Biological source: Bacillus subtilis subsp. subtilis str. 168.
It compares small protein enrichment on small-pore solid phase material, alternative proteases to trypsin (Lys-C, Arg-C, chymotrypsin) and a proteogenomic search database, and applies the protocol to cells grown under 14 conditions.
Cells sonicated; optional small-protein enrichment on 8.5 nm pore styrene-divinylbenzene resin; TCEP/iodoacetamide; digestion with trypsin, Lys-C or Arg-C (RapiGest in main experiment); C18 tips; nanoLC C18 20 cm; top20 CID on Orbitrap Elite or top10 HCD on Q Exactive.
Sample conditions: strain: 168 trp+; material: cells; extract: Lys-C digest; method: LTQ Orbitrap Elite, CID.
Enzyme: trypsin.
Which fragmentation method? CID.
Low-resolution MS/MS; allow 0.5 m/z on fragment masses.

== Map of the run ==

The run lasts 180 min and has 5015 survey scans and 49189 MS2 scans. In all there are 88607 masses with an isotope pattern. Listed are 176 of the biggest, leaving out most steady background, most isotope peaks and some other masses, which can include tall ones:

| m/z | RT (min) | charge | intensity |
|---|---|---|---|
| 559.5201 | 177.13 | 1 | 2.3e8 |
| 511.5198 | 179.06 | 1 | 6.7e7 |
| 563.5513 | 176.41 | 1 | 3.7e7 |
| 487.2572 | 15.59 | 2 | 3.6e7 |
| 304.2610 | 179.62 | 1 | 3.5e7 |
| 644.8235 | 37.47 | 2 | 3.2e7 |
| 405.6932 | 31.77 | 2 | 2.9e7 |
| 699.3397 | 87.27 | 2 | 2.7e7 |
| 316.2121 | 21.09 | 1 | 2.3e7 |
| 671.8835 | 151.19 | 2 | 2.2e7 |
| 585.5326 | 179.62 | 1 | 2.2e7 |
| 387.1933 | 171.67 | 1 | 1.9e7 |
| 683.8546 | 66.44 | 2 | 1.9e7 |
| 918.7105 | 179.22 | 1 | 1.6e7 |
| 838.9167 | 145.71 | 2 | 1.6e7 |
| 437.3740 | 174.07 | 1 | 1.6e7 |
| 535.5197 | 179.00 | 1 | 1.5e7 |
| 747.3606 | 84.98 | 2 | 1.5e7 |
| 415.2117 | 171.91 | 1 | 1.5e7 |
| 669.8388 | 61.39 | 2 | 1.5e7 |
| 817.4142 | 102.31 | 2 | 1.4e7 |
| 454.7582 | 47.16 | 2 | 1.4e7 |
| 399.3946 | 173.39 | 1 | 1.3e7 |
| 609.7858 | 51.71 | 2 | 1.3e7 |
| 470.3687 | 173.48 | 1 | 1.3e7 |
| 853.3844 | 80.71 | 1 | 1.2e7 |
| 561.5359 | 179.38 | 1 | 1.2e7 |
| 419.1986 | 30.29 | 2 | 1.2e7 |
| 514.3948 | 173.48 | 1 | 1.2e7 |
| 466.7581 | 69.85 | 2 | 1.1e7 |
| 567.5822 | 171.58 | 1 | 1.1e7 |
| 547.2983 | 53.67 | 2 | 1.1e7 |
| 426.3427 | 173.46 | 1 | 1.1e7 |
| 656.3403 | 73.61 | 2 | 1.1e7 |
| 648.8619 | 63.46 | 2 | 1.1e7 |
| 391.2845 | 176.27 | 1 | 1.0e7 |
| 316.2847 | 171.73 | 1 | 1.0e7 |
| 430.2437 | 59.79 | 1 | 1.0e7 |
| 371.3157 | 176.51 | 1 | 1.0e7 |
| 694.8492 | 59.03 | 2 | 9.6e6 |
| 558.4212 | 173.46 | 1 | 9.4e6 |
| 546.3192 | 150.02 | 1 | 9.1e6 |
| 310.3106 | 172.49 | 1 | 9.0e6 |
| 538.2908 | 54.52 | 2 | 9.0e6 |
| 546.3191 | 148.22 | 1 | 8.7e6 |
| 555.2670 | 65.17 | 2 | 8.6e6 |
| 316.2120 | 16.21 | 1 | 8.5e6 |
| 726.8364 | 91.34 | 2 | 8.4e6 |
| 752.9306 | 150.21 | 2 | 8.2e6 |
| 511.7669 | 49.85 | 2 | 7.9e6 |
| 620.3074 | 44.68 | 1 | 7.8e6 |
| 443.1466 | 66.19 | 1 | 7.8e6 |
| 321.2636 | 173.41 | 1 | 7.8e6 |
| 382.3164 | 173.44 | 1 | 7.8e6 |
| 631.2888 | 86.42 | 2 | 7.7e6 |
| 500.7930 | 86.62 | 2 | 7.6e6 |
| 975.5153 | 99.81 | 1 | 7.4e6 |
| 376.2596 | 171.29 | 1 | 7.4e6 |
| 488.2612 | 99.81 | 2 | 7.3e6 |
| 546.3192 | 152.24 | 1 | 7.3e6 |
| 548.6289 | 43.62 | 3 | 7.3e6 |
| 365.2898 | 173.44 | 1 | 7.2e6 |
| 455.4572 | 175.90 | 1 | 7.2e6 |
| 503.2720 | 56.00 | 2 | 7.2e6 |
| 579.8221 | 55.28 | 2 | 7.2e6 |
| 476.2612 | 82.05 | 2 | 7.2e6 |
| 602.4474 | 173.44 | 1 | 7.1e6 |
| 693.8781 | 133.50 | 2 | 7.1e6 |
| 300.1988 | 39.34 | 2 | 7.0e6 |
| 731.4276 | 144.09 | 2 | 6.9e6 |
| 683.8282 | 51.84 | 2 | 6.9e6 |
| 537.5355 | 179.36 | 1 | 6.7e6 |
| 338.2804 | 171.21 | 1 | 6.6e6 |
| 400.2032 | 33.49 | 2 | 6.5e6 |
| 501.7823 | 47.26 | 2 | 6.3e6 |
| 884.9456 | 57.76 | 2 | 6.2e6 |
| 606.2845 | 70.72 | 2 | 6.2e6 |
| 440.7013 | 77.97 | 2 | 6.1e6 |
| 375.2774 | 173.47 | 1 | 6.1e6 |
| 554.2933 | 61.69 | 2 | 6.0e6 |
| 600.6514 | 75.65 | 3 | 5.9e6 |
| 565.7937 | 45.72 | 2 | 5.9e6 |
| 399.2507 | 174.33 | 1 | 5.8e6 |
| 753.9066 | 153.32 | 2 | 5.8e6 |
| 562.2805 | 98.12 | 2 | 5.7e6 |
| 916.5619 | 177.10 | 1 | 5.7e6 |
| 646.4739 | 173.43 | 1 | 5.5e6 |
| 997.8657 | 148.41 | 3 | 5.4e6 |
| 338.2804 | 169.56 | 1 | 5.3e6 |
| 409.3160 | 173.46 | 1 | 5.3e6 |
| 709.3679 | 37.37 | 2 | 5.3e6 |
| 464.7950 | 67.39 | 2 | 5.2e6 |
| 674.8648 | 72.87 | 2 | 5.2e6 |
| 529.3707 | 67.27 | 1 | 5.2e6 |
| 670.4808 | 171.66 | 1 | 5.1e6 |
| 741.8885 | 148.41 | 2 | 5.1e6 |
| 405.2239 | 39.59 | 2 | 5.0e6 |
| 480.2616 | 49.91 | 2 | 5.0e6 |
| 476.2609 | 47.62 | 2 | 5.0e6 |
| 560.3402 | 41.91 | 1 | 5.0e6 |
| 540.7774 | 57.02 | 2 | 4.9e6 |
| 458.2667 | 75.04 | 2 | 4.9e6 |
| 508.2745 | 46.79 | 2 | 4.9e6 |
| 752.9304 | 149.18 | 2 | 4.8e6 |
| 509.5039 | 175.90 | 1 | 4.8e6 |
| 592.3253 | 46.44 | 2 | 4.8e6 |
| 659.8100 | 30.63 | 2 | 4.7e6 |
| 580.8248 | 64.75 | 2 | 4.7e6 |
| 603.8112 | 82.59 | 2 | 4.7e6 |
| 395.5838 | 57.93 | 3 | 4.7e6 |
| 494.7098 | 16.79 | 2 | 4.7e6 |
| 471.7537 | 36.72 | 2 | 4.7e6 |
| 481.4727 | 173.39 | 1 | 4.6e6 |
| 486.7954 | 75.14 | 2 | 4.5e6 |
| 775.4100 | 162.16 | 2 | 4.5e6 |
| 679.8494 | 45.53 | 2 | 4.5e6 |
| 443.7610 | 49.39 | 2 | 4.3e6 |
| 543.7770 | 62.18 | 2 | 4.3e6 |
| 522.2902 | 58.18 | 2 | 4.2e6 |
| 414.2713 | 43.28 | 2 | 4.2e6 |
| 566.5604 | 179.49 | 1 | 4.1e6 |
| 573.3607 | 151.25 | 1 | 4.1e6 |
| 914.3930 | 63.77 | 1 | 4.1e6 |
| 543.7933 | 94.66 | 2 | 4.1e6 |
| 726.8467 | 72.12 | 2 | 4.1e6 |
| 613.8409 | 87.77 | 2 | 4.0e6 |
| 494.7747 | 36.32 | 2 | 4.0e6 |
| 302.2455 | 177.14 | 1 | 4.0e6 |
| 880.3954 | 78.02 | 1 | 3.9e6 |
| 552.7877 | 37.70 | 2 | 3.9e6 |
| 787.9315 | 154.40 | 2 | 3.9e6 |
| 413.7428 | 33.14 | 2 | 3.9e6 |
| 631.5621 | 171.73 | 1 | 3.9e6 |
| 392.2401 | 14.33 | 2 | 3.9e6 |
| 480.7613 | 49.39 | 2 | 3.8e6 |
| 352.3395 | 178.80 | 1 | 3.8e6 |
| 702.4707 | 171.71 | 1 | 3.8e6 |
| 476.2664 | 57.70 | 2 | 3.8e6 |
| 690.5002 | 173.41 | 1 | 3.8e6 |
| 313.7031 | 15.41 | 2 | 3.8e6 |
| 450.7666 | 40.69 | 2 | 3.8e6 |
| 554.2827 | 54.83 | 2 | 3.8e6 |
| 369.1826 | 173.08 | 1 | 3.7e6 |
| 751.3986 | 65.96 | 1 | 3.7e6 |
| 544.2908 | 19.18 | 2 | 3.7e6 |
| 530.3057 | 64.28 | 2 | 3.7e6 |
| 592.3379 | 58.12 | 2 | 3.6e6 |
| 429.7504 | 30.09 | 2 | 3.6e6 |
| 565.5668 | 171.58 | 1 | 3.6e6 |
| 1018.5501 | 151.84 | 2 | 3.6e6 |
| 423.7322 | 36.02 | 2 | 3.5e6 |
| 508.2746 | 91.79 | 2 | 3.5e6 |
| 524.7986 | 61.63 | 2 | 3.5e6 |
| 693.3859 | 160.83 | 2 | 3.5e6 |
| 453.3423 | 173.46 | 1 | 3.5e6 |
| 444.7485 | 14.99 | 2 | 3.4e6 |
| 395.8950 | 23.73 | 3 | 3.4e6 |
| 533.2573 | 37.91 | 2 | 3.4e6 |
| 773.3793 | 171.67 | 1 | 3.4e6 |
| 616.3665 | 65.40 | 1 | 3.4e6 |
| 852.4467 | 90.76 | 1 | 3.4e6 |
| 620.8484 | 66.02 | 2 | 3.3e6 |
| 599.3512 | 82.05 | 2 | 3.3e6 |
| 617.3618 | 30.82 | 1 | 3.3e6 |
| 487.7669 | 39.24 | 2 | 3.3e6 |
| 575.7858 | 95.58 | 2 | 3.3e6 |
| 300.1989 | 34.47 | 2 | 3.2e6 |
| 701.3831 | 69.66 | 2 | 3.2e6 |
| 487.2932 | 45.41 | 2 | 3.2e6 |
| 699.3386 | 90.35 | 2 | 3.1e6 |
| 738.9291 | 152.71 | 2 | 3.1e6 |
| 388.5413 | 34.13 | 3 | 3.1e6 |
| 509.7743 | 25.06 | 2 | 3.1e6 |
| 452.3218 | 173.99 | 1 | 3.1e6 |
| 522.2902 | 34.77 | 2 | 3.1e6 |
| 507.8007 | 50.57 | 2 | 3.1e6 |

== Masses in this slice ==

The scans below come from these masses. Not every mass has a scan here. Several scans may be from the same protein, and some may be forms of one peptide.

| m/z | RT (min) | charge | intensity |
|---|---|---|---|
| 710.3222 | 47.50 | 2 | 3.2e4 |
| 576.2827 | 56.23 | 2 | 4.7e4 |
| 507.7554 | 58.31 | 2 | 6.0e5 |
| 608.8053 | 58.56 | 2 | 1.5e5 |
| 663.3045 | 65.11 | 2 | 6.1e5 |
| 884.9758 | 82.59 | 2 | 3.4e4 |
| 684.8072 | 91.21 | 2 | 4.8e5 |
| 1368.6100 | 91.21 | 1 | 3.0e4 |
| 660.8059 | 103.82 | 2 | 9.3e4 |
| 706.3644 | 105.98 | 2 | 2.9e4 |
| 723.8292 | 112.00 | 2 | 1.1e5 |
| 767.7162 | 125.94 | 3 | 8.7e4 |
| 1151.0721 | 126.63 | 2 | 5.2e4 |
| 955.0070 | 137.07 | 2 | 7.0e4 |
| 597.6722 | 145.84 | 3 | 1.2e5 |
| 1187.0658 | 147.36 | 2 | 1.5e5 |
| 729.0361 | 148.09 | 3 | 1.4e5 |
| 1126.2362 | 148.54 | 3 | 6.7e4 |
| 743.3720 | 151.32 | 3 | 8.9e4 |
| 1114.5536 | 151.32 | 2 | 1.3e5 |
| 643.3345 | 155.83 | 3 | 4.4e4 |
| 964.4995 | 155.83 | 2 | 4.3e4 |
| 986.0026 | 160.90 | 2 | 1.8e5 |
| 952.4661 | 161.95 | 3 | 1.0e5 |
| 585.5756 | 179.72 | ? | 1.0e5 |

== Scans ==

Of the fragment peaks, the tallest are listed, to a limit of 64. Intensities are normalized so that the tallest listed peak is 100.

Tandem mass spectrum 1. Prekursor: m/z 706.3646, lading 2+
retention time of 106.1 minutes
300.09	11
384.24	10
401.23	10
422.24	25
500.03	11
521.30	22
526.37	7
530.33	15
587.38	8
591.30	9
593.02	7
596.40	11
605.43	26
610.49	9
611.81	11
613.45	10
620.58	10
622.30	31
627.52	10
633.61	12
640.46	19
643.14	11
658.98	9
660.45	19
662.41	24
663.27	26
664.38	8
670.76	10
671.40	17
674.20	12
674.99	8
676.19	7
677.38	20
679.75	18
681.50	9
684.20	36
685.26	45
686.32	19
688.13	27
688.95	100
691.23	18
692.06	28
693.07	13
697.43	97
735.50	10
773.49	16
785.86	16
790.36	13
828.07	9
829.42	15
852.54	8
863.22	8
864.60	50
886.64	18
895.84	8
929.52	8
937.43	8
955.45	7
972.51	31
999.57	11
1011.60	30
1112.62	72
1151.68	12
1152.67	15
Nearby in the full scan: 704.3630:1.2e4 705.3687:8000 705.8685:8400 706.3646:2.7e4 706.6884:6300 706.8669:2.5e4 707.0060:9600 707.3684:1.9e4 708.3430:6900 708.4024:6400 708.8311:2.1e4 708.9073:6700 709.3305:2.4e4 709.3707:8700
Match: (+57.02)-NQTFELTVFQK 80%
Annotated peaks: 697.43 is p-H2O^2, 1112.62 is y9, 864.60 is y7, 622.30 is y5, 972.51 is b8-H2O, 1011.60 is y8, 422.24 is y3, 521.30 is y4, 677.38 is b5, 530.33 is b4-H2O, 790.36 is b6, 300.09 is b2, 384.24 is b3-NH3, 735.50 is y6, 401.23 is b3

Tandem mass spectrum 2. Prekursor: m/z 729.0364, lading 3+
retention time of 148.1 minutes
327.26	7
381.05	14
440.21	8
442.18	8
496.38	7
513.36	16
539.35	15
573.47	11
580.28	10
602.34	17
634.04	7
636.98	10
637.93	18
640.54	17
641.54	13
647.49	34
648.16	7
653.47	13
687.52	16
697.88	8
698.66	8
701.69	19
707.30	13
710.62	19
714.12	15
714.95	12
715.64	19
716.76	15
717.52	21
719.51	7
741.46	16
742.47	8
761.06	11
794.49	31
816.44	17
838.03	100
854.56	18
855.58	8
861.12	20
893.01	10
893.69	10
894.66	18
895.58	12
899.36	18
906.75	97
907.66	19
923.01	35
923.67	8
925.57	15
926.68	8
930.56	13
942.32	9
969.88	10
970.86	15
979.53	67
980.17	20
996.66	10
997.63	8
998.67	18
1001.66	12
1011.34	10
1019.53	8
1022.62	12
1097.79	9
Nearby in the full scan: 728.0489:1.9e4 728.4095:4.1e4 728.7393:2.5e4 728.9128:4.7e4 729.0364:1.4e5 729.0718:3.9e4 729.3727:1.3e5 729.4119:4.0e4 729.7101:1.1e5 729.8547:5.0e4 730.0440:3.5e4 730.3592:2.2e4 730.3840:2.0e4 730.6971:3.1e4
Match: QVLGLSADELHEVFAEWNK 99%
Annotated peaks: 838.03 is y14^2, 979.53 is y17^2, 923.01 is y16^2, 794.49 is y6 or y13^2, 861.12 is b16-H2O^2, 701.69 is y11^2, 637.93 is b12-H2O^2, 894.66 is y15^2, 687.52 is b13-H2O^2, 1022.62 is y8, 761.06 is b14-H2O^2, 573.47 is b11-H2O^2, 636.98 is y10^2, 580.28 is y9^2 or b6-H2O

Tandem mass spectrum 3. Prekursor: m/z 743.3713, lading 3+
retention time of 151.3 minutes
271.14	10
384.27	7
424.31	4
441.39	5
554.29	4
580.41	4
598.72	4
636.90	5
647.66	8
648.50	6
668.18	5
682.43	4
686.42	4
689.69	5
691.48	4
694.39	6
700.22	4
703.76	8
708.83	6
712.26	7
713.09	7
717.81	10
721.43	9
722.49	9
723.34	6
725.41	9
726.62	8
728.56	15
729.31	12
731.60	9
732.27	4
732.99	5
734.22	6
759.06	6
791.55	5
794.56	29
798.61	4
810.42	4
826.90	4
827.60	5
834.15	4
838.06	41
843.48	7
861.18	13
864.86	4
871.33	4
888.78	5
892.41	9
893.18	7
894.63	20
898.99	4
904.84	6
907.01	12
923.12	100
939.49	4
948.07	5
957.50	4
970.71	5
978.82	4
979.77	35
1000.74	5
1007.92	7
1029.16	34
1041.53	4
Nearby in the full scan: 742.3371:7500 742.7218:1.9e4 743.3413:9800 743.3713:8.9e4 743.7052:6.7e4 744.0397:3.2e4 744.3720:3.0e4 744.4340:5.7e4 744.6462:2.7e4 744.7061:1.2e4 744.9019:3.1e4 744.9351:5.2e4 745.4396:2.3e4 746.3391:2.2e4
Relative to scan 2, the neutral mass is about 43.00 Da heavier. Shared peaks include that scan's y10^2, y14^2, y15^2, y16^2 and y17^2.
Match: (+43.01)-QVLGLSADELHEVFAEWNK 85%
Annotated peaks: 923.12 is y16^2, 838.06 is y14^2, 979.77 is y17^2, 1029.16 is y18^2, 794.56 is y6 or y13^2, 894.63 is y15^2, 271.14 is b2, 717.81 is b13^2, 384.27 is b3, 759.06 is y12^2, 694.39 is b7-H2O, 441.39 is b4, 791.55 is b14^2, 636.90 is y10^2, 580.41 is y9^2, 554.29 is b5, 810.42 is b8-NH3

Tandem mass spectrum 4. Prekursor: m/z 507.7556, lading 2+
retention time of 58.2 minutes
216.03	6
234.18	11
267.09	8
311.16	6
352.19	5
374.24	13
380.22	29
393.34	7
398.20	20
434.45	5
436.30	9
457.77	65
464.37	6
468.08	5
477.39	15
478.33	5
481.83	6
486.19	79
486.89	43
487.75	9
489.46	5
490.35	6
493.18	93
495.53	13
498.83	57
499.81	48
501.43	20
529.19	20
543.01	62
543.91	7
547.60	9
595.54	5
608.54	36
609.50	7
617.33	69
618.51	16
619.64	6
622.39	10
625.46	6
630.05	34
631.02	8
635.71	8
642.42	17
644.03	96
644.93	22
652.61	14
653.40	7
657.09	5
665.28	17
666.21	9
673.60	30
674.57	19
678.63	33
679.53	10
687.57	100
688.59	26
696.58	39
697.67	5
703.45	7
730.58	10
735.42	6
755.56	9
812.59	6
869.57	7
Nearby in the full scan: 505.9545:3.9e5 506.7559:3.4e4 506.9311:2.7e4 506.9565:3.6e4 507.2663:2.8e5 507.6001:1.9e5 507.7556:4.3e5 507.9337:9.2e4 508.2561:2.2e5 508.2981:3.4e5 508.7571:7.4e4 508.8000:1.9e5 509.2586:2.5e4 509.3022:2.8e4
Match: (+43.01)-GPSIMPGGQK 40%
Annotated peaks: 486.19 is y5, 617.33 is y6, 457.77 is y9^2, 498.83 is p-H2O^2, 380.22 is b4-H2O, 529.19 is b5, 398.20 is b4, 665.28 is b7-H2O, 618.51 is y6 isotope, 730.58 is y7, 666.21 is b7-H2O isotope, 267.09 is b3-H2O

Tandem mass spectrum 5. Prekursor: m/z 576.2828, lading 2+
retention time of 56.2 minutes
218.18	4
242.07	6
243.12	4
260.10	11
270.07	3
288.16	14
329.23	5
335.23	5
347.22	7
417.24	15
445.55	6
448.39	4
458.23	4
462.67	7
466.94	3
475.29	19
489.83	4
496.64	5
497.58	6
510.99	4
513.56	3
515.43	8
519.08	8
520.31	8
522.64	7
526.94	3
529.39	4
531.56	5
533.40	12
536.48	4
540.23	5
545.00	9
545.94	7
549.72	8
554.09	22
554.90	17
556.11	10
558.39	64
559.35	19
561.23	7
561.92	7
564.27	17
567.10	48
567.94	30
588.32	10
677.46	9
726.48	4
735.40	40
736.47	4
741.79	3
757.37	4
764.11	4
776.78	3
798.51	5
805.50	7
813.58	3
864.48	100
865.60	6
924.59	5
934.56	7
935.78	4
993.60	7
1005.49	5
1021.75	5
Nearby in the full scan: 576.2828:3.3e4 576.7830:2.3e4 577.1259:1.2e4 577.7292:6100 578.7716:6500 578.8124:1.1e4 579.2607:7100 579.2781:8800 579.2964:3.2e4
Match: (+57.02)-TEEFLQEAK 85%
Annotated peaks: 864.48 is y7, 567.10 is p-H2O^2, 735.40 is y6, 475.29 is y4, 564.27 is b4, 417.24 is b3, 288.16 is b2, 260.10 is a2, 588.32 is y5, 677.46 is b5, 805.50 is b6, 347.22 is y3, 993.60 is y8, 934.56 is b7, 865.60 is y7 isotope, 1005.49 is b8, 329.23 is y3-H2O, 218.18 is y2, 458.23 is y4-NH3, 736.47 is y6 isotope, 270.07 is b2-H2O

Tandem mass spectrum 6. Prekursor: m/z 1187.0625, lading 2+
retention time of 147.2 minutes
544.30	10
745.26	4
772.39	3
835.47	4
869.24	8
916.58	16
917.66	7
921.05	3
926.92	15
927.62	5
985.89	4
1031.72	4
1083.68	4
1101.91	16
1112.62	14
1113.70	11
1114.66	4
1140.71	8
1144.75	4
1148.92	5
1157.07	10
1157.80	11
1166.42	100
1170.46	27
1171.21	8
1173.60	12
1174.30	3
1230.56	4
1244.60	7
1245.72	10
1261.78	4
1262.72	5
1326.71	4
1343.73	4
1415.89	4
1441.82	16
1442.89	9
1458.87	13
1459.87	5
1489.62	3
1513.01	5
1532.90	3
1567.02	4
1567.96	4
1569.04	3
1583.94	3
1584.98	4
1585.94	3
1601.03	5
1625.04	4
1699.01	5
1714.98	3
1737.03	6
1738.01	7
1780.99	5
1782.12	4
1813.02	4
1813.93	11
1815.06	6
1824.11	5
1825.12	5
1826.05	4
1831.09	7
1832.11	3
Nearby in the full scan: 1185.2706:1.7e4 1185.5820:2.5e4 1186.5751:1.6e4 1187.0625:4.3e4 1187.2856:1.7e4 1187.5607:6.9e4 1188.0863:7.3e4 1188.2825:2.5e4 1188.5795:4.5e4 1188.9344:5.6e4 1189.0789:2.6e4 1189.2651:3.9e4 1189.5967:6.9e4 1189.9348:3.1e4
Match: (+43.01)-EAYDREPELDNLLLDSYFK 35%
Annotated peaks: 926.92 is y15^2, 1112.62 is y9, 1113.70 is y9 isotope, 544.30 is y4, 1244.60 is b10-NH3, 1714.98 is b14, 772.39 is y6

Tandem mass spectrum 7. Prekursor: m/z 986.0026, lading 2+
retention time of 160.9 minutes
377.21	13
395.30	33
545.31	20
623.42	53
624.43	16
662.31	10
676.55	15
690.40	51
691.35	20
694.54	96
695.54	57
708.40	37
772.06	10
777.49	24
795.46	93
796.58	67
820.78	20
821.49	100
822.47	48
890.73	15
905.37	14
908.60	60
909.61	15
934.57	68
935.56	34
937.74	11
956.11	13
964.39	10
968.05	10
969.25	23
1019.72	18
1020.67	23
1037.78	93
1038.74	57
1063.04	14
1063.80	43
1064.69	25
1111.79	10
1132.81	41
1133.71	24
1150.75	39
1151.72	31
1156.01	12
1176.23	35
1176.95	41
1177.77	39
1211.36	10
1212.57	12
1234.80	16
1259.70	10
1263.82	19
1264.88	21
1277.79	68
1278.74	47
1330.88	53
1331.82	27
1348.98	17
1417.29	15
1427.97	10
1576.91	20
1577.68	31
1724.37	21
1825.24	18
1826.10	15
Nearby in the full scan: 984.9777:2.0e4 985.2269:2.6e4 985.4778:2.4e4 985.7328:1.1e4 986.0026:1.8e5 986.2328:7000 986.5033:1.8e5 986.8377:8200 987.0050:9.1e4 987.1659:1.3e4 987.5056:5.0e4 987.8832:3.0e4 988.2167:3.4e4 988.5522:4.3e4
Match: (+43.01)-GELDSYLIEITADIFTK 90%
Annotated peaks: 821.49 is b7, 694.54 is y6, 795.46 is y7, 1037.78 is y9, 934.57 is b8, 1277.79 is b11, 908.60 is y8, 1038.74 is y9 isotope, 695.54 is y6 isotope, 623.42 is y5, 690.40 is b6-H2O, 822.47 is b7 isotope, 1278.74 is b11 isotope, 1150.75 is y10, 708.40 is b6, 935.56 is b8 isotope, 395.30 is y3, 1151.72 is y10 isotope, 777.49 is y7-H2O, 1020.67 is y9-NH3, 691.35 is b6-H2O isotope, 545.31 is b5, 1576.91 is b14, 1263.82 is y11, 1019.72 is y9-H2O, 624.43 is y5 isotope, 676.55 is y6-H2O, 909.61 is y8 isotope, 1259.70 is b11-H2O

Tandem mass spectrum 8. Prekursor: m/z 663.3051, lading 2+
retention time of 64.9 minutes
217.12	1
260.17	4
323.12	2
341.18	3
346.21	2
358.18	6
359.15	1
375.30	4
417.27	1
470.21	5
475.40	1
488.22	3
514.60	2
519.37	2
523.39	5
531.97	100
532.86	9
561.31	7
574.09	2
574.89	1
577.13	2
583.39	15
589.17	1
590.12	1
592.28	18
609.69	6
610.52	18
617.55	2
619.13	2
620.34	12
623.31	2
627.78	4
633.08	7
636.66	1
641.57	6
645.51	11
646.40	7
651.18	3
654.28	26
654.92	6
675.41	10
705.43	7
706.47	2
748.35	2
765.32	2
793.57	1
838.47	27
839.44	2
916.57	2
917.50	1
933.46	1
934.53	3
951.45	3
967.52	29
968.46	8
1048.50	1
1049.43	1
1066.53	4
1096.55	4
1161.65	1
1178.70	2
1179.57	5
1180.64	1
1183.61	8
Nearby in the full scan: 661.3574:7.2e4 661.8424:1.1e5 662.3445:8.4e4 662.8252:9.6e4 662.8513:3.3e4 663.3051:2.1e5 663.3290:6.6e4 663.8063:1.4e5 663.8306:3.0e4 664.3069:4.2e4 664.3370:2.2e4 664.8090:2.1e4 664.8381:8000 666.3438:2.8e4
Match: AASEEYNWDLK 99%
Annotated peaks: 967.52 is y7, 838.47 is y6, 654.28 is p-H2O^2, 592.28 is y9^2, 583.39 is y9-H2O^2, 675.41 is y5, 1183.61 is y9, 968.46 is y7 isotope, 561.31 is y4, 358.18 is y3-NH3, 1179.57 is b10, 470.21 is b5-H2O, 375.30 is y3, 260.17 is y2, 1066.53 is b9, 627.78 is y10^2, 1096.55 is y8, 341.18 is b4-H2O, 488.22 is b5, 951.45 is b8, 651.18 is b6, 934.53 is b8-NH3, 765.32 is b7, 748.35 is b7-NH3, 839.44 is y6 isotope, 1180.64 is b10 isotope

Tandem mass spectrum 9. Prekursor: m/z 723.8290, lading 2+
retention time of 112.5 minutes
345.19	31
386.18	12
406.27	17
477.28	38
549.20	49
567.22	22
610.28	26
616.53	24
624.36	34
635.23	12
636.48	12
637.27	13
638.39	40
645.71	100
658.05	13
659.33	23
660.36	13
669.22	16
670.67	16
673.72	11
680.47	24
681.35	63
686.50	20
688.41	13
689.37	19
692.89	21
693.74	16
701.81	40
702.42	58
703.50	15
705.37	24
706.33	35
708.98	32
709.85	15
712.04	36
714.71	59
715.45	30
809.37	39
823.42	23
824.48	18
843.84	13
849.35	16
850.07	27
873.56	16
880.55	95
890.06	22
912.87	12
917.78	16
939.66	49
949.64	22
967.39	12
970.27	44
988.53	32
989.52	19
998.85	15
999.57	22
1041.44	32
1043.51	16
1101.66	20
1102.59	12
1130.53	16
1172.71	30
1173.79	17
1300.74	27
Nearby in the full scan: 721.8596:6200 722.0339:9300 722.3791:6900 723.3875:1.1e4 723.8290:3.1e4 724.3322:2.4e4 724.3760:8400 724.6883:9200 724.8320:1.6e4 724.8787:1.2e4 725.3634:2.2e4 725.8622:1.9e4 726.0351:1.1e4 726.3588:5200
Match: (+43.01)-IC(+57.02)SYAQGFAQMK 90%
Annotated peaks: 645.71 is y11^2, 880.55 is y8, 681.35 is y6, 714.71 is p-H2O^2, 549.20 is b4-H2O, 970.27 is b8, 638.39 is b5, 809.37 is y7, 477.28 is y4, 624.36 is y5, 1041.44 is b9, 1300.74 is b11, 610.28 is a5, 823.42 is b7, 567.22 is b4, 406.27 is y3, 1130.53 is y10, 1043.51 is y9, 386.18 is b3-H2O

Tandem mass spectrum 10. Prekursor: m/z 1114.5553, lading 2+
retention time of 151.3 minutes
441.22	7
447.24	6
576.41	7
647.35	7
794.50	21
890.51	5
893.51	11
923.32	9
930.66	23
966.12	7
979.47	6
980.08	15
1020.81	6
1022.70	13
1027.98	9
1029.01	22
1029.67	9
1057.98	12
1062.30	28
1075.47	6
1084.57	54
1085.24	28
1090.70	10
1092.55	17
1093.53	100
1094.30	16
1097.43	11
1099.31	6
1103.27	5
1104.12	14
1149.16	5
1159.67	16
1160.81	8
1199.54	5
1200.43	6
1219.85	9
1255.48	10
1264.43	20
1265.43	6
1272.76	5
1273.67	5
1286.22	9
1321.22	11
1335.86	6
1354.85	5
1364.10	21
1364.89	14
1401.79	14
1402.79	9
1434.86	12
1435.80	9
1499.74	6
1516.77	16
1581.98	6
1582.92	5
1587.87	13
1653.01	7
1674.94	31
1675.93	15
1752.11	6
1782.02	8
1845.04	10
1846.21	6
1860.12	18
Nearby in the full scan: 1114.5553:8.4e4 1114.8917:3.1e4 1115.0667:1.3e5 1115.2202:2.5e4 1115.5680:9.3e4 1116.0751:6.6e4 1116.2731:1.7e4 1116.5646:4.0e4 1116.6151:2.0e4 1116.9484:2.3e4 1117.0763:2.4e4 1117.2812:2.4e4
Same neutral mass as scan 3, at another charge and at about the same time. Shared peaks include that scan's b4, y16^2, y17^2 and y18^2.
Match: (+43.01)-QVLGLSADELHEVFAEWNK 85%
Annotated peaks: 1674.94 is y14, 1029.01 is y18^2, 794.50 is y6, 1159.67 is y9, 1516.77 is y12, 1675.93 is y14 isotope, 1401.79 is y11, 1587.87 is y13, 1022.70 is y8, 1434.86 is b13, 893.51 is y7, 1845.04 is y16, 923.32 is y16^2, 1402.79 is y11 isotope, 1435.80 is b13 isotope, 1160.81 is y9 isotope, 1782.02 is b16, 441.22 is b4, 576.41 is y4, 1653.01 is b15, 647.35 is y5, 1499.74 is y12-NH3, 1335.86 is b12, 1581.98 is b14, 1846.21 is y16 isotope, 447.24 is y3, 979.47 is y17^2, 1273.67 is y10 isotope, 1272.76 is y10, 1582.92 is b14 isotope

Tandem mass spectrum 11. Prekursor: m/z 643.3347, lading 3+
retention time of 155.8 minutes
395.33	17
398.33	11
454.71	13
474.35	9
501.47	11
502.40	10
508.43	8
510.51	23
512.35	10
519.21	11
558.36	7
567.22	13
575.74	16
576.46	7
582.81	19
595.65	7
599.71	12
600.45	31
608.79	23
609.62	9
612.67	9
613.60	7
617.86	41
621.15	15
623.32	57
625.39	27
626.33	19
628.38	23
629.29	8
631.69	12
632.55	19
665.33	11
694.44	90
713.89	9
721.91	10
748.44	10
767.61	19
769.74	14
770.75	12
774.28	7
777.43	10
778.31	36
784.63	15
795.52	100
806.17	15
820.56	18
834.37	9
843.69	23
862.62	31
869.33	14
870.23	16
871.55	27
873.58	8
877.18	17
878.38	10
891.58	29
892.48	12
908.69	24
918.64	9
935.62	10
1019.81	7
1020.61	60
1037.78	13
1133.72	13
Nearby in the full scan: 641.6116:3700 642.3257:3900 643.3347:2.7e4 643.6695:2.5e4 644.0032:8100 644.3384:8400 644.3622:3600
Compared with scan 7, this peptide measures about 43.01 Da lighter. Shared peaks include that scan's y3, y5, y6, y7, y8 and y9. Shifted by that mass: that scan's b6 to 665.33, b7 to 778.31.
Match: GELDSYLIEITADIFTK 99%
Annotated peaks: 795.52 is y7, 694.44 is y6, 1020.61 is b9, 623.32 is y5, 617.86 is b11^2, 778.31 is b7, 862.62 is y15-H2O^2, 871.55 is y15^2, 908.69 is y8, 632.55 is y11^2, 767.61 is b14^2, 395.33 is y3, 1037.78 is y9, 1133.72 is b10 or y10-NH3, 665.33 is b6, 713.89 is y12^2, 474.35 is a5, 508.43 is y4, 873.58 is b8-H2O, 558.36 is b10-H2O^2

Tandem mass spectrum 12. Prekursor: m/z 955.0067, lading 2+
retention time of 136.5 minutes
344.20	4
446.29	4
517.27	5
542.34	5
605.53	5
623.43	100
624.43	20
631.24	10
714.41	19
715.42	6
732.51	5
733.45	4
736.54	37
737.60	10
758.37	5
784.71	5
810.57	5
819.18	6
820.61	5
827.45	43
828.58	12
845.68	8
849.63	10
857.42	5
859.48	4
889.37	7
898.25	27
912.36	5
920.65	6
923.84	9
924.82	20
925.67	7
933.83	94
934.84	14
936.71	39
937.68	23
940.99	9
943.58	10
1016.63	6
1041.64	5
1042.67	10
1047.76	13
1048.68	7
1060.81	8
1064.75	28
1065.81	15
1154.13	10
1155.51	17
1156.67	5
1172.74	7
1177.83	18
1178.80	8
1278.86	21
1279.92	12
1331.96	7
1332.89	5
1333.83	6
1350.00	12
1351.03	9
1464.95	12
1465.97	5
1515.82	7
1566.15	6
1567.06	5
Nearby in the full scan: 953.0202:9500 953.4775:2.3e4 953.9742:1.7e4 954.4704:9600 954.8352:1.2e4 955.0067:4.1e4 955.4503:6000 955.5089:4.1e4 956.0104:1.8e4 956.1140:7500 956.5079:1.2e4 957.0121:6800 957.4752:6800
Match: (+43.01)-AGTATDATIQSLLPHLEK 80%
Annotated peaks: 623.43 is y5, 827.45 is b9-H2O, 936.71 is y8, 736.54 is y6, 1064.75 is y9, 898.25 is y17^2, 937.68 is y8 isotope, 1278.86 is y11, 624.43 is y5 isotope, 714.41 is b8-H2O, 1177.83 is y10, 1065.81 is y9 isotope, 1047.76 is y9-NH3, 1279.92 is y11 isotope, 828.58 is b9-H2O isotope, 1464.95 is y13, 1350.00 is y12, 1042.67 is b11-H2O, 631.24 is y11-H2O^2 or b7, 849.63 is y7, 737.60 is y6 isotope, 1351.03 is y12 isotope, 1178.80 is y10 isotope, 1331.96 is y12-H2O, 1048.68 is y9-NH3 isotope, 819.18 is y15^2, 605.53 is y5-H2O, 732.51 is b8, 1465.97 is y13 isotope, 542.34 is b6-H2O, 344.20 is b4

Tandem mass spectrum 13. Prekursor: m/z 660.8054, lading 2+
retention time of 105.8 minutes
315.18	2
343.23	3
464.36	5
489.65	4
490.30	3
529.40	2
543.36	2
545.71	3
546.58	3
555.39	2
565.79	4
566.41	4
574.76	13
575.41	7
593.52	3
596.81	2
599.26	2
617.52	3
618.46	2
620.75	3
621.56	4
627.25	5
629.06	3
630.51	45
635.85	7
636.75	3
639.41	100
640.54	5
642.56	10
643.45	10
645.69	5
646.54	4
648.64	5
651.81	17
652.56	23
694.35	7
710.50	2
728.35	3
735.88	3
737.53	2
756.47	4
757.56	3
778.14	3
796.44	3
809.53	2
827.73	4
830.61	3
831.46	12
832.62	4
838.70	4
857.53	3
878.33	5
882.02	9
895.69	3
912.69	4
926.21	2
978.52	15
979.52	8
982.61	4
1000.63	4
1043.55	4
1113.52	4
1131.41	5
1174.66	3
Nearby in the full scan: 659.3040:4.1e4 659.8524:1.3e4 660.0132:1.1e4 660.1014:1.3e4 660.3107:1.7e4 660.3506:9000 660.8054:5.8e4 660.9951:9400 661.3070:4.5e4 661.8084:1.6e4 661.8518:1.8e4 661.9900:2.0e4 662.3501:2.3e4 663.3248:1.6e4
Match: (+43.01)-EGIFHTEWMK 85%
Annotated peaks: 651.81 is p-H2O^2, 978.52 is y7, 574.76 is y9^2, 831.46 is y6, 979.52 is y7 isotope, 694.35 is y5, 627.25 is b5, 464.36 is y3, 1043.55 is b8, 832.62 is y6 isotope, 857.53 is b7, 728.35 is b6, 490.30 is b4, 343.23 is b3, 1174.66 is b9, 315.18 is a3

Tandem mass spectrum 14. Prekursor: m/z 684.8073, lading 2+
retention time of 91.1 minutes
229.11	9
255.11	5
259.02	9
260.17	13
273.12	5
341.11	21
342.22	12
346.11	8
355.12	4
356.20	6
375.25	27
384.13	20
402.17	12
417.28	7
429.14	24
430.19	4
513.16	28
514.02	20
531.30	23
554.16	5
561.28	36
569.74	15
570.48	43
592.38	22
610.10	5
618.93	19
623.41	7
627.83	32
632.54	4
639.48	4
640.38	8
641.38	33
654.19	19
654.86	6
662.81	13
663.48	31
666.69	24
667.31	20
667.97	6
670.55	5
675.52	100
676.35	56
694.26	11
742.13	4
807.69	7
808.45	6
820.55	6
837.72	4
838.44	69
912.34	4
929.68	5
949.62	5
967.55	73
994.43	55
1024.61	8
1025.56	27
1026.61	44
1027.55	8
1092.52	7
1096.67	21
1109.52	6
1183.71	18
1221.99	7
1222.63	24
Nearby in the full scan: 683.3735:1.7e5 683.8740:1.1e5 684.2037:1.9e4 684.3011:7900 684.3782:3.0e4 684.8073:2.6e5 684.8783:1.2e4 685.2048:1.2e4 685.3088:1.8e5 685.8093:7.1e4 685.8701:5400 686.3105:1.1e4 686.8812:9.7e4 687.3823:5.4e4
Relative to scan 8, the neutral mass is about 43.00 Da heavier. The peaks in common include scan 8's y4, y5, y6, y7, y8, y9, y9^2 and y10^2. Moved by the same mass: scan 8's b5 to 531.30, b6 to 694.26, b8 to 994.43, b9 to 1109.52, b10 to 1222.63.
Match: (+43.01)-AASEEYNWDLK 90%
Annotated peaks: 675.52 is y5, 967.55 is y7, 838.44 is y6, 994.43 is b8, 561.28 is y4, 627.83 is y10^2, 513.16 is b5-H2O, 375.25 is y3, 1222.63 is b10, 531.30 is b5, 592.38 is y9^2, 1096.67 is y8, 384.13 is b4-H2O, 618.93 is y10-H2O^2, 1183.71 is y9, 260.17 is y2, 402.17 is b4, 694.26 is b6, 1092.52 is b9-NH3, 1109.52 is b9, 820.55 is y6-H2O, 273.12 is b3, 949.62 is y7-H2O, 255.11 is b3-H2O

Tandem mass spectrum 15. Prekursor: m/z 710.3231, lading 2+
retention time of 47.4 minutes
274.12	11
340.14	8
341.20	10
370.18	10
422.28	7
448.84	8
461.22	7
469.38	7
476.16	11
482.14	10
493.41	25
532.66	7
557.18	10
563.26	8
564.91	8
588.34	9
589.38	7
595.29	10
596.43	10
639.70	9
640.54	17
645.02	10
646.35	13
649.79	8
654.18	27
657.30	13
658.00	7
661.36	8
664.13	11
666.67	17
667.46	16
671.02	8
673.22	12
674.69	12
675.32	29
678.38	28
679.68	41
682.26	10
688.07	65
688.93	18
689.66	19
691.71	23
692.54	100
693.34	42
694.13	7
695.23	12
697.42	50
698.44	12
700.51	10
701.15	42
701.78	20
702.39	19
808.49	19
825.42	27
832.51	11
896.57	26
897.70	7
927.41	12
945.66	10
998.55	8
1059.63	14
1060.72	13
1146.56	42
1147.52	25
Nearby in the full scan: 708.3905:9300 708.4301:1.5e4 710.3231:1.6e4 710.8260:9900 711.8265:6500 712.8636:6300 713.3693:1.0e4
Match: IC(+57.02)SYAQGFAQM(+15.99)K 99%
Annotated peaks: 697.42 is y6, 1146.56 is y10, 701.15 is p-H2O^2, 825.42 is y7, 654.18 is y11^2, 896.57 is y8, 1147.52 is y10 isotope, 493.41 is y4, 808.49 is y7-NH3, 640.54 is y5, 1059.63 is y9, 698.44 is y6 isotope, 927.41 is b8, 274.12 is b2, 595.29 is b5, 448.84 is y8^2, 998.55 is b9, 897.70 is y8 isotope, 422.28 is y3

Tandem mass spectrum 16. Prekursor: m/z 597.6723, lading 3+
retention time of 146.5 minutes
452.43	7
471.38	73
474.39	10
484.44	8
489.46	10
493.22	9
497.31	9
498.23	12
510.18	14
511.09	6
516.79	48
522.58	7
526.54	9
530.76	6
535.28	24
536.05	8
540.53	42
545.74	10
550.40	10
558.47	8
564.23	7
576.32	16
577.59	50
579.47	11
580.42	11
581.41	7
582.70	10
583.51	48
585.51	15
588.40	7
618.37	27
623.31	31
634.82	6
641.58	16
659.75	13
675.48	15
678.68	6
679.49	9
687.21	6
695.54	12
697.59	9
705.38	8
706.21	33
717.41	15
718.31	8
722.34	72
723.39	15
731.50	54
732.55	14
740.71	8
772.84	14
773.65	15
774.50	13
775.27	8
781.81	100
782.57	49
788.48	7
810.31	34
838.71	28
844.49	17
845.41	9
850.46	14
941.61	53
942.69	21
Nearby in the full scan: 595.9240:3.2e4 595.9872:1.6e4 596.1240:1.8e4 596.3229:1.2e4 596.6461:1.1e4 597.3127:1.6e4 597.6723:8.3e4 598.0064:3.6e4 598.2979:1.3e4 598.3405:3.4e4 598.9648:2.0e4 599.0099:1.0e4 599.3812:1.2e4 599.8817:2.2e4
Match: (+43.01)-EAHELVKPILEAISAK 85%
Annotated peaks: 471.38 is y9^2, 722.34 is b6, 731.50 is y7, 941.61 is y9, 516.79 is y14^3, 540.53 is y15^3, 810.31 is y15^2, 706.21 is y13^2, 623.31 is b5, 618.37 is y6, 535.28 is y10^2, 942.69 is y9 isotope, 844.49 is y8, 641.58 is y12^2, 723.39 is b6 isotope, 850.46 is b7, 732.55 is y7 isotope, 510.18 is b4, 489.46 is y5, 474.39 is b8^2, 845.41 is y8 isotope, 530.76 is b9^2

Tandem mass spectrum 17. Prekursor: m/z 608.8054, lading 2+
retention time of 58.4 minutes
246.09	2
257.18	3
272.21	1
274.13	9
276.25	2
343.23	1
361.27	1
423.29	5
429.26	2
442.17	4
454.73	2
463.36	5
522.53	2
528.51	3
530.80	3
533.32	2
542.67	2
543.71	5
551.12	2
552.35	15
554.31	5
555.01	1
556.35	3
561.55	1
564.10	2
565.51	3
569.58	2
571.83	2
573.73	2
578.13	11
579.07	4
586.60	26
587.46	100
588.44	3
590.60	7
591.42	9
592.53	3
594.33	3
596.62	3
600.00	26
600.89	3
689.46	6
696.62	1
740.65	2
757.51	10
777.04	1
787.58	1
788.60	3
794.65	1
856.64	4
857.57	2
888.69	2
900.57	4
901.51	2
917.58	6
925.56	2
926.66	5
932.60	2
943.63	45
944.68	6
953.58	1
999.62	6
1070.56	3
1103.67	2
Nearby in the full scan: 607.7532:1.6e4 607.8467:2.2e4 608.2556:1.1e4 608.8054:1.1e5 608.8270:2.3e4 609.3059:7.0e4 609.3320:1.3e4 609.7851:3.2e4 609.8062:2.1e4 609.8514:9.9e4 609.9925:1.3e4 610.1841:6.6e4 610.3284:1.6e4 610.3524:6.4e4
Match: IC(+57.02)SVK(+43.01)YFEK 90%
Annotated peaks: 943.63 is y7, 600.00 is p-H2O^2, 586.60 is y4, 552.35 is y8^2, 757.51 is y5, 274.13 is b2, 944.68 is y7 isotope, 926.66 is y7-NH3, 423.29 is y3, 856.64 is y6, 1070.56 is b8, 276.25 is y2, 246.09 is a2, 1103.67 is y8, 925.56 is y7-H2O, 857.57 is y6 isotope

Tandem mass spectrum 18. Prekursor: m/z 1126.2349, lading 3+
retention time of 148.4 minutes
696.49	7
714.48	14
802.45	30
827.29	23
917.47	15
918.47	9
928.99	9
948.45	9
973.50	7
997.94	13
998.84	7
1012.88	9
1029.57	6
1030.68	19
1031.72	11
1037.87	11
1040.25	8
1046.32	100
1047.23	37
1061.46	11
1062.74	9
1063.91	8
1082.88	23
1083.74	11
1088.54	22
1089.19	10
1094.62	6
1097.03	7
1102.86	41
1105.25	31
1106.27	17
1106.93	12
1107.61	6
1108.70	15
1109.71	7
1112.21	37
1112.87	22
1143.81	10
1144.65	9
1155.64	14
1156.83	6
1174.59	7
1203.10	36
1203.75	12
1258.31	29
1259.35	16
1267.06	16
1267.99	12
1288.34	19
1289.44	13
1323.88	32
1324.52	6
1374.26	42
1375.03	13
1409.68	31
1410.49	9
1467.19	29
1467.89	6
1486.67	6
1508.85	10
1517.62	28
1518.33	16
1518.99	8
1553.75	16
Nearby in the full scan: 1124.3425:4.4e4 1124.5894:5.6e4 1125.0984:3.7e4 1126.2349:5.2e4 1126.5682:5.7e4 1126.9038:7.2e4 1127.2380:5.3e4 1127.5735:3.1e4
Match: (+43.01)-AGTATDATIQSLLPHLEKDDILIDGGNTYYK 60%
Annotated peaks: 1046.32 is y18^2, 1102.86 is y19^2, 1203.10 is y21^2, 1409.68 is y25^2, 802.45 is y7, 1467.19 is y26^2, 1517.62 is y27^2, 1088.54 is y30^3, 1030.68 is y9, 1288.34 is b24^2, 1267.06 is y22^2, 1108.70 is b21-H2O^2, 917.47 is y8, 1155.64 is b12-H2O, 997.94 is y17^2, 1031.72 is y9 isotope, 1061.46 is b20^2, 1143.81 is y10, 918.47 is y8 isotope, 928.99 is y16^2, 973.50 is b10, 1174.59 is b22^2, 1156.83 is b12-H2O isotope, 1486.67 is y13

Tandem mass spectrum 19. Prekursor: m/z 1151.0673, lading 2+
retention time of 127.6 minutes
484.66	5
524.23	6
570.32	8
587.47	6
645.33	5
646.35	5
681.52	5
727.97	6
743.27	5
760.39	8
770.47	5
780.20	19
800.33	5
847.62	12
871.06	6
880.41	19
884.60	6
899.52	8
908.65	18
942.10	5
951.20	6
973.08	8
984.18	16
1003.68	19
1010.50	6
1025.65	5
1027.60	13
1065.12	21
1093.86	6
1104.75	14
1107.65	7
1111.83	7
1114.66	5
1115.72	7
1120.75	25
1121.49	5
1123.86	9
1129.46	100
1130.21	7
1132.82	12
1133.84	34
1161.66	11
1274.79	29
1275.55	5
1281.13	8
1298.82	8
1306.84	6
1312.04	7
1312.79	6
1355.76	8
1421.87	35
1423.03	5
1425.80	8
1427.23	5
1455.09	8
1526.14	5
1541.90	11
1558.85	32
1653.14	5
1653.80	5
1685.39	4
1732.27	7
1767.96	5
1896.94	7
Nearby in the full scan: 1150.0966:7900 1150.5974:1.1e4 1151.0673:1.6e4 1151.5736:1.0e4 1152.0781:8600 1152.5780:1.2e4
Match: (+43.01)-ELAESGIHFIGTGVSGGEEGALK 90%
Annotated peaks: 1421.87 is y15, 1558.85 is y16, 1274.79 is y14, 1065.12 is y22^2, 880.41 is b8, 1003.68 is y11, 780.20 is y16^2, 908.65 is y19^2, 1104.75 is y12, 1027.60 is b9, 847.62 is y9, 1161.66 is y13, 1541.90 is b15, 1298.82 is b12, 973.08 is y20^2, 1355.76 is b13, 760.39 is y8, 1896.94 is b19-NH3, 727.97 is b14^2, 1767.96 is b18-NH3, 1423.03 is y15 isotope

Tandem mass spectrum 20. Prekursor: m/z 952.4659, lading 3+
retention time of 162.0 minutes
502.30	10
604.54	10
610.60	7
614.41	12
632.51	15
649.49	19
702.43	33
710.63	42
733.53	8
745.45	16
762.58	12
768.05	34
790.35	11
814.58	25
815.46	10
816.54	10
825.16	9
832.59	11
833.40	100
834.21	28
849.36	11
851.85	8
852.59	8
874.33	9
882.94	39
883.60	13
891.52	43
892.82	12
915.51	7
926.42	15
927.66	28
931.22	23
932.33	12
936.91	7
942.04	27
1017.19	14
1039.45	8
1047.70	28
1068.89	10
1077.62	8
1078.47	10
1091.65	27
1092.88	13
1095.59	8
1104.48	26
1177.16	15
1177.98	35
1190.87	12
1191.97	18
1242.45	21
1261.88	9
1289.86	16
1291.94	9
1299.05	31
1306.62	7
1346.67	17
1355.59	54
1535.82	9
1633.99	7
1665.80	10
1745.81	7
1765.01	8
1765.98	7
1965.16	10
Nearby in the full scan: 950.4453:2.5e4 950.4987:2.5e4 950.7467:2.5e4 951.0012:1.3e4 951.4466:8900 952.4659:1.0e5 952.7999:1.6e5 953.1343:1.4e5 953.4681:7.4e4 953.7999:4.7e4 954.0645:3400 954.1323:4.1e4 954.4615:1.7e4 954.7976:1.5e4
Match: (+43.01)-GEKPNTYPFDNIDMVSIEIFELLQ 40%; alternatively GEK(+43.01)PNTYPFDNIDMVSIEIFELLQ 10%
Annotated peaks under the best match: 833.40 is b7 or b14^2, 1355.59 is b23^2, 891.52 is y7, 710.63 is b12^2, 882.94 is b15^2, 1177.98 is b20^2, 768.05 is b13^2, 1299.05 is b22^2, 1047.70 is b18^2, 1091.65 is y9, 1104.48 is b19^2, 1242.45 is b21^2, 649.49 is y5, 1289.86 is b22-H2O^2, 745.45 is y6-NH3, 926.42 is b16^2, 762.58 is y6, 1190.87 is y10, 1665.80 is b14, 502.30 is y4, 1965.16 is b17, 1077.62 is b9, 1765.01 is b15, 1765.98 is b15 isotope, 1306.62 is b11

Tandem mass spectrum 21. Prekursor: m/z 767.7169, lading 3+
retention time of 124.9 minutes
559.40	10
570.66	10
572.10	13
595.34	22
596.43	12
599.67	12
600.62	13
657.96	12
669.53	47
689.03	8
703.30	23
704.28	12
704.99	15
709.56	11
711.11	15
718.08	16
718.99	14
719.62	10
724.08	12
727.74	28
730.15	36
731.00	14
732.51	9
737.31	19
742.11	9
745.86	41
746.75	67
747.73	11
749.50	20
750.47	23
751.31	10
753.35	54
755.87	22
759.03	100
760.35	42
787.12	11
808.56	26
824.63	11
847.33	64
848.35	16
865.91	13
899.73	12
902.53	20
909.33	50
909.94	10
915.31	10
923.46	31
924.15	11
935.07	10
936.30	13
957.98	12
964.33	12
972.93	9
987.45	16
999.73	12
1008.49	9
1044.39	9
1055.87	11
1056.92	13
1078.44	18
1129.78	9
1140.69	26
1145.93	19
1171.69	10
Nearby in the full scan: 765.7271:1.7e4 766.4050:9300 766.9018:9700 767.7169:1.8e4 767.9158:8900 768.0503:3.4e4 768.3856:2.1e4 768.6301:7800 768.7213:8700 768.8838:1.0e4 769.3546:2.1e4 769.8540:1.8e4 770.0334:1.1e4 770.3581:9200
Match: (+43.01)-ELAESGIHFIGTGVSGGEEGALK 35%
Annotated peaks: 847.33 is y9, 669.53 is b13-H2O^2, 760.35 is y8, 727.74 is b14^2, 703.30 is y7, 848.35 is y9 isotope, 704.28 is y7 isotope, 1008.49 is y21^2, 972.93 is y20^2

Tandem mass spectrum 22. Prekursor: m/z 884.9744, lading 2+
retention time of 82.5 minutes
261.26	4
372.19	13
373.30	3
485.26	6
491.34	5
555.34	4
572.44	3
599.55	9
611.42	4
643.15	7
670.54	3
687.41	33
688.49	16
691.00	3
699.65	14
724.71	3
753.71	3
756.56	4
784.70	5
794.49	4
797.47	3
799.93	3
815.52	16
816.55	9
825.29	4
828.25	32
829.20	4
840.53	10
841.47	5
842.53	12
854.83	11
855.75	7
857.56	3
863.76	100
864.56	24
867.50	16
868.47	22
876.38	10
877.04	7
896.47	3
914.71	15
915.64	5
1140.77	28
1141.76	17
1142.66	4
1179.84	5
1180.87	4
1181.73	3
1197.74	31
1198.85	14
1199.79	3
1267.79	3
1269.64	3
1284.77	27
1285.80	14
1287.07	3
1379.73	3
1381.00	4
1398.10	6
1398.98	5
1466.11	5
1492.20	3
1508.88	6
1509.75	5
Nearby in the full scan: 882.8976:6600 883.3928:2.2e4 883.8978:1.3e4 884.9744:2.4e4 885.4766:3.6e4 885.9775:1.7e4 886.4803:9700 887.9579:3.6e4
Match: (+43.01)-ASGLLSGPEVKPVTENK 90%
Annotated peaks: 687.41 is y6, 828.25 is y16^2, 1197.74 is y11, 1140.77 is y10, 1284.77 is y12, 1141.76 is y10 isotope, 815.52 is y7, 688.49 is y6 isotope, 914.71 is y8, 1198.85 is y11 isotope, 699.65 is y13^2, 1285.80 is y12 isotope, 372.19 is b4, 876.38 is p-H2O^2, 599.55 is y11^2, 816.55 is y7 isotope, 643.15 is y12^2, 485.26 is b5, 1508.88 is b15, 491.34 is y4, 915.64 is y8 isotope, 1509.75 is b15 isotope, 784.70 is y15^2, 261.26 is y2, 611.42 is b7-H2O, 555.34 is b6-NH3, 1267.79 is y12-NH3, 797.47 is y7-H2O

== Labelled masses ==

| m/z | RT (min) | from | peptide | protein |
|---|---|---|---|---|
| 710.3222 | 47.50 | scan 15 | IC(+57.02)SYAQGFAQM(+15.99)K | gndA |
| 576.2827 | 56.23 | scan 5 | (+57.02)-TEEFLQEAK | gndA |
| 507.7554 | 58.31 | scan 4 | (+43.01)-GPSIMPGGQK (only a guess) | gndA, if the peptide is right |
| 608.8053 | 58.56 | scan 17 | IC(+57.02)SVK(+43.01)YFEK | ykuJ |
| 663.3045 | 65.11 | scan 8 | AASEEYNWDLK | gndA |
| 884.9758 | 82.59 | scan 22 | (+43.01)-ASGLLSGPEVKPVTENK | gndA |
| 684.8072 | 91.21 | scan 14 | (+43.01)-AASEEYNWDLK | gndA |
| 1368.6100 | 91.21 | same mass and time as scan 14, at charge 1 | (+43.01)-AASEEYNWDLK | gndA |
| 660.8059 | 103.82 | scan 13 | (+43.01)-EGIFHTEWMK | gndA |
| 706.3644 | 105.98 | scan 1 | (+57.02)-NQTFELTVFQK (uncertain) | ykuJ, if the peptide is right |
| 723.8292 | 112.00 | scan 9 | (+43.01)-IC(+57.02)SYAQGFAQMK | gndA |
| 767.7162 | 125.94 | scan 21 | (+43.01)-ELAESGIHFIGTGVSGGEEGALK (only a guess) | gndA, if the peptide is right |
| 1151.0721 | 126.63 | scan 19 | (+43.01)-ELAESGIHFIGTGVSGGEEGALK | gndA |
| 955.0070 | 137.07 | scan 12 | (+43.01)-AGTATDATIQSLLPHLEK (uncertain) | gndA, if the peptide is right |
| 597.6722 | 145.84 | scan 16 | (+43.01)-EAHELVKPILEAISAK | gndA |
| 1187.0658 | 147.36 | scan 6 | (+43.01)-EAYDREPELDNLLLDSYFK (only a guess) | gndA, if the peptide is right |
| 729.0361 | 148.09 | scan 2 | QVLGLSADELHEVFAEWNK | gndA |
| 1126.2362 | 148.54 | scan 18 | (+43.01)-AGTATDATIQSLLPHLEKDDILIDGGNTYYK (uncertain) | gndA, if the peptide is right |
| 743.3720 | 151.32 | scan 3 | (+43.01)-QVLGLSADELHEVFAEWNK | gndA |
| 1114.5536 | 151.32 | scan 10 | (+43.01)-QVLGLSADELHEVFAEWNK | gndA |
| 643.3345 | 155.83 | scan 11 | GELDSYLIEITADIFTK | gndA |
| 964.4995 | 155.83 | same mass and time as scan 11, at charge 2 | GELDSYLIEITADIFTK | gndA |
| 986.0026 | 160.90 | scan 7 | (+43.01)-GELDSYLIEITADIFTK | gndA |
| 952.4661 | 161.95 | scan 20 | (+43.01)-GEKPNTYPFDNIDMVSIEIFELLQ (only a guess) | ykuJ, if the peptide is right |
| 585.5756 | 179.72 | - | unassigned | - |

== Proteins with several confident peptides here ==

- Scans 2, 3, 5, 7, 8, 9, 10, 11, 13, 14, 15, 16, 19 and 22: 9 peptides of 6-phosphogluconate dehydrogenase, NADP(+)-dependent, decarboxylating (gndA, P80859). These scans cover residues 39-47, 114-136, 147-162, 205-240, 299-315, 331-353 and 460-469 of its 469 residues. Scans 4, 6, 12, 18 and 21 may belong here too.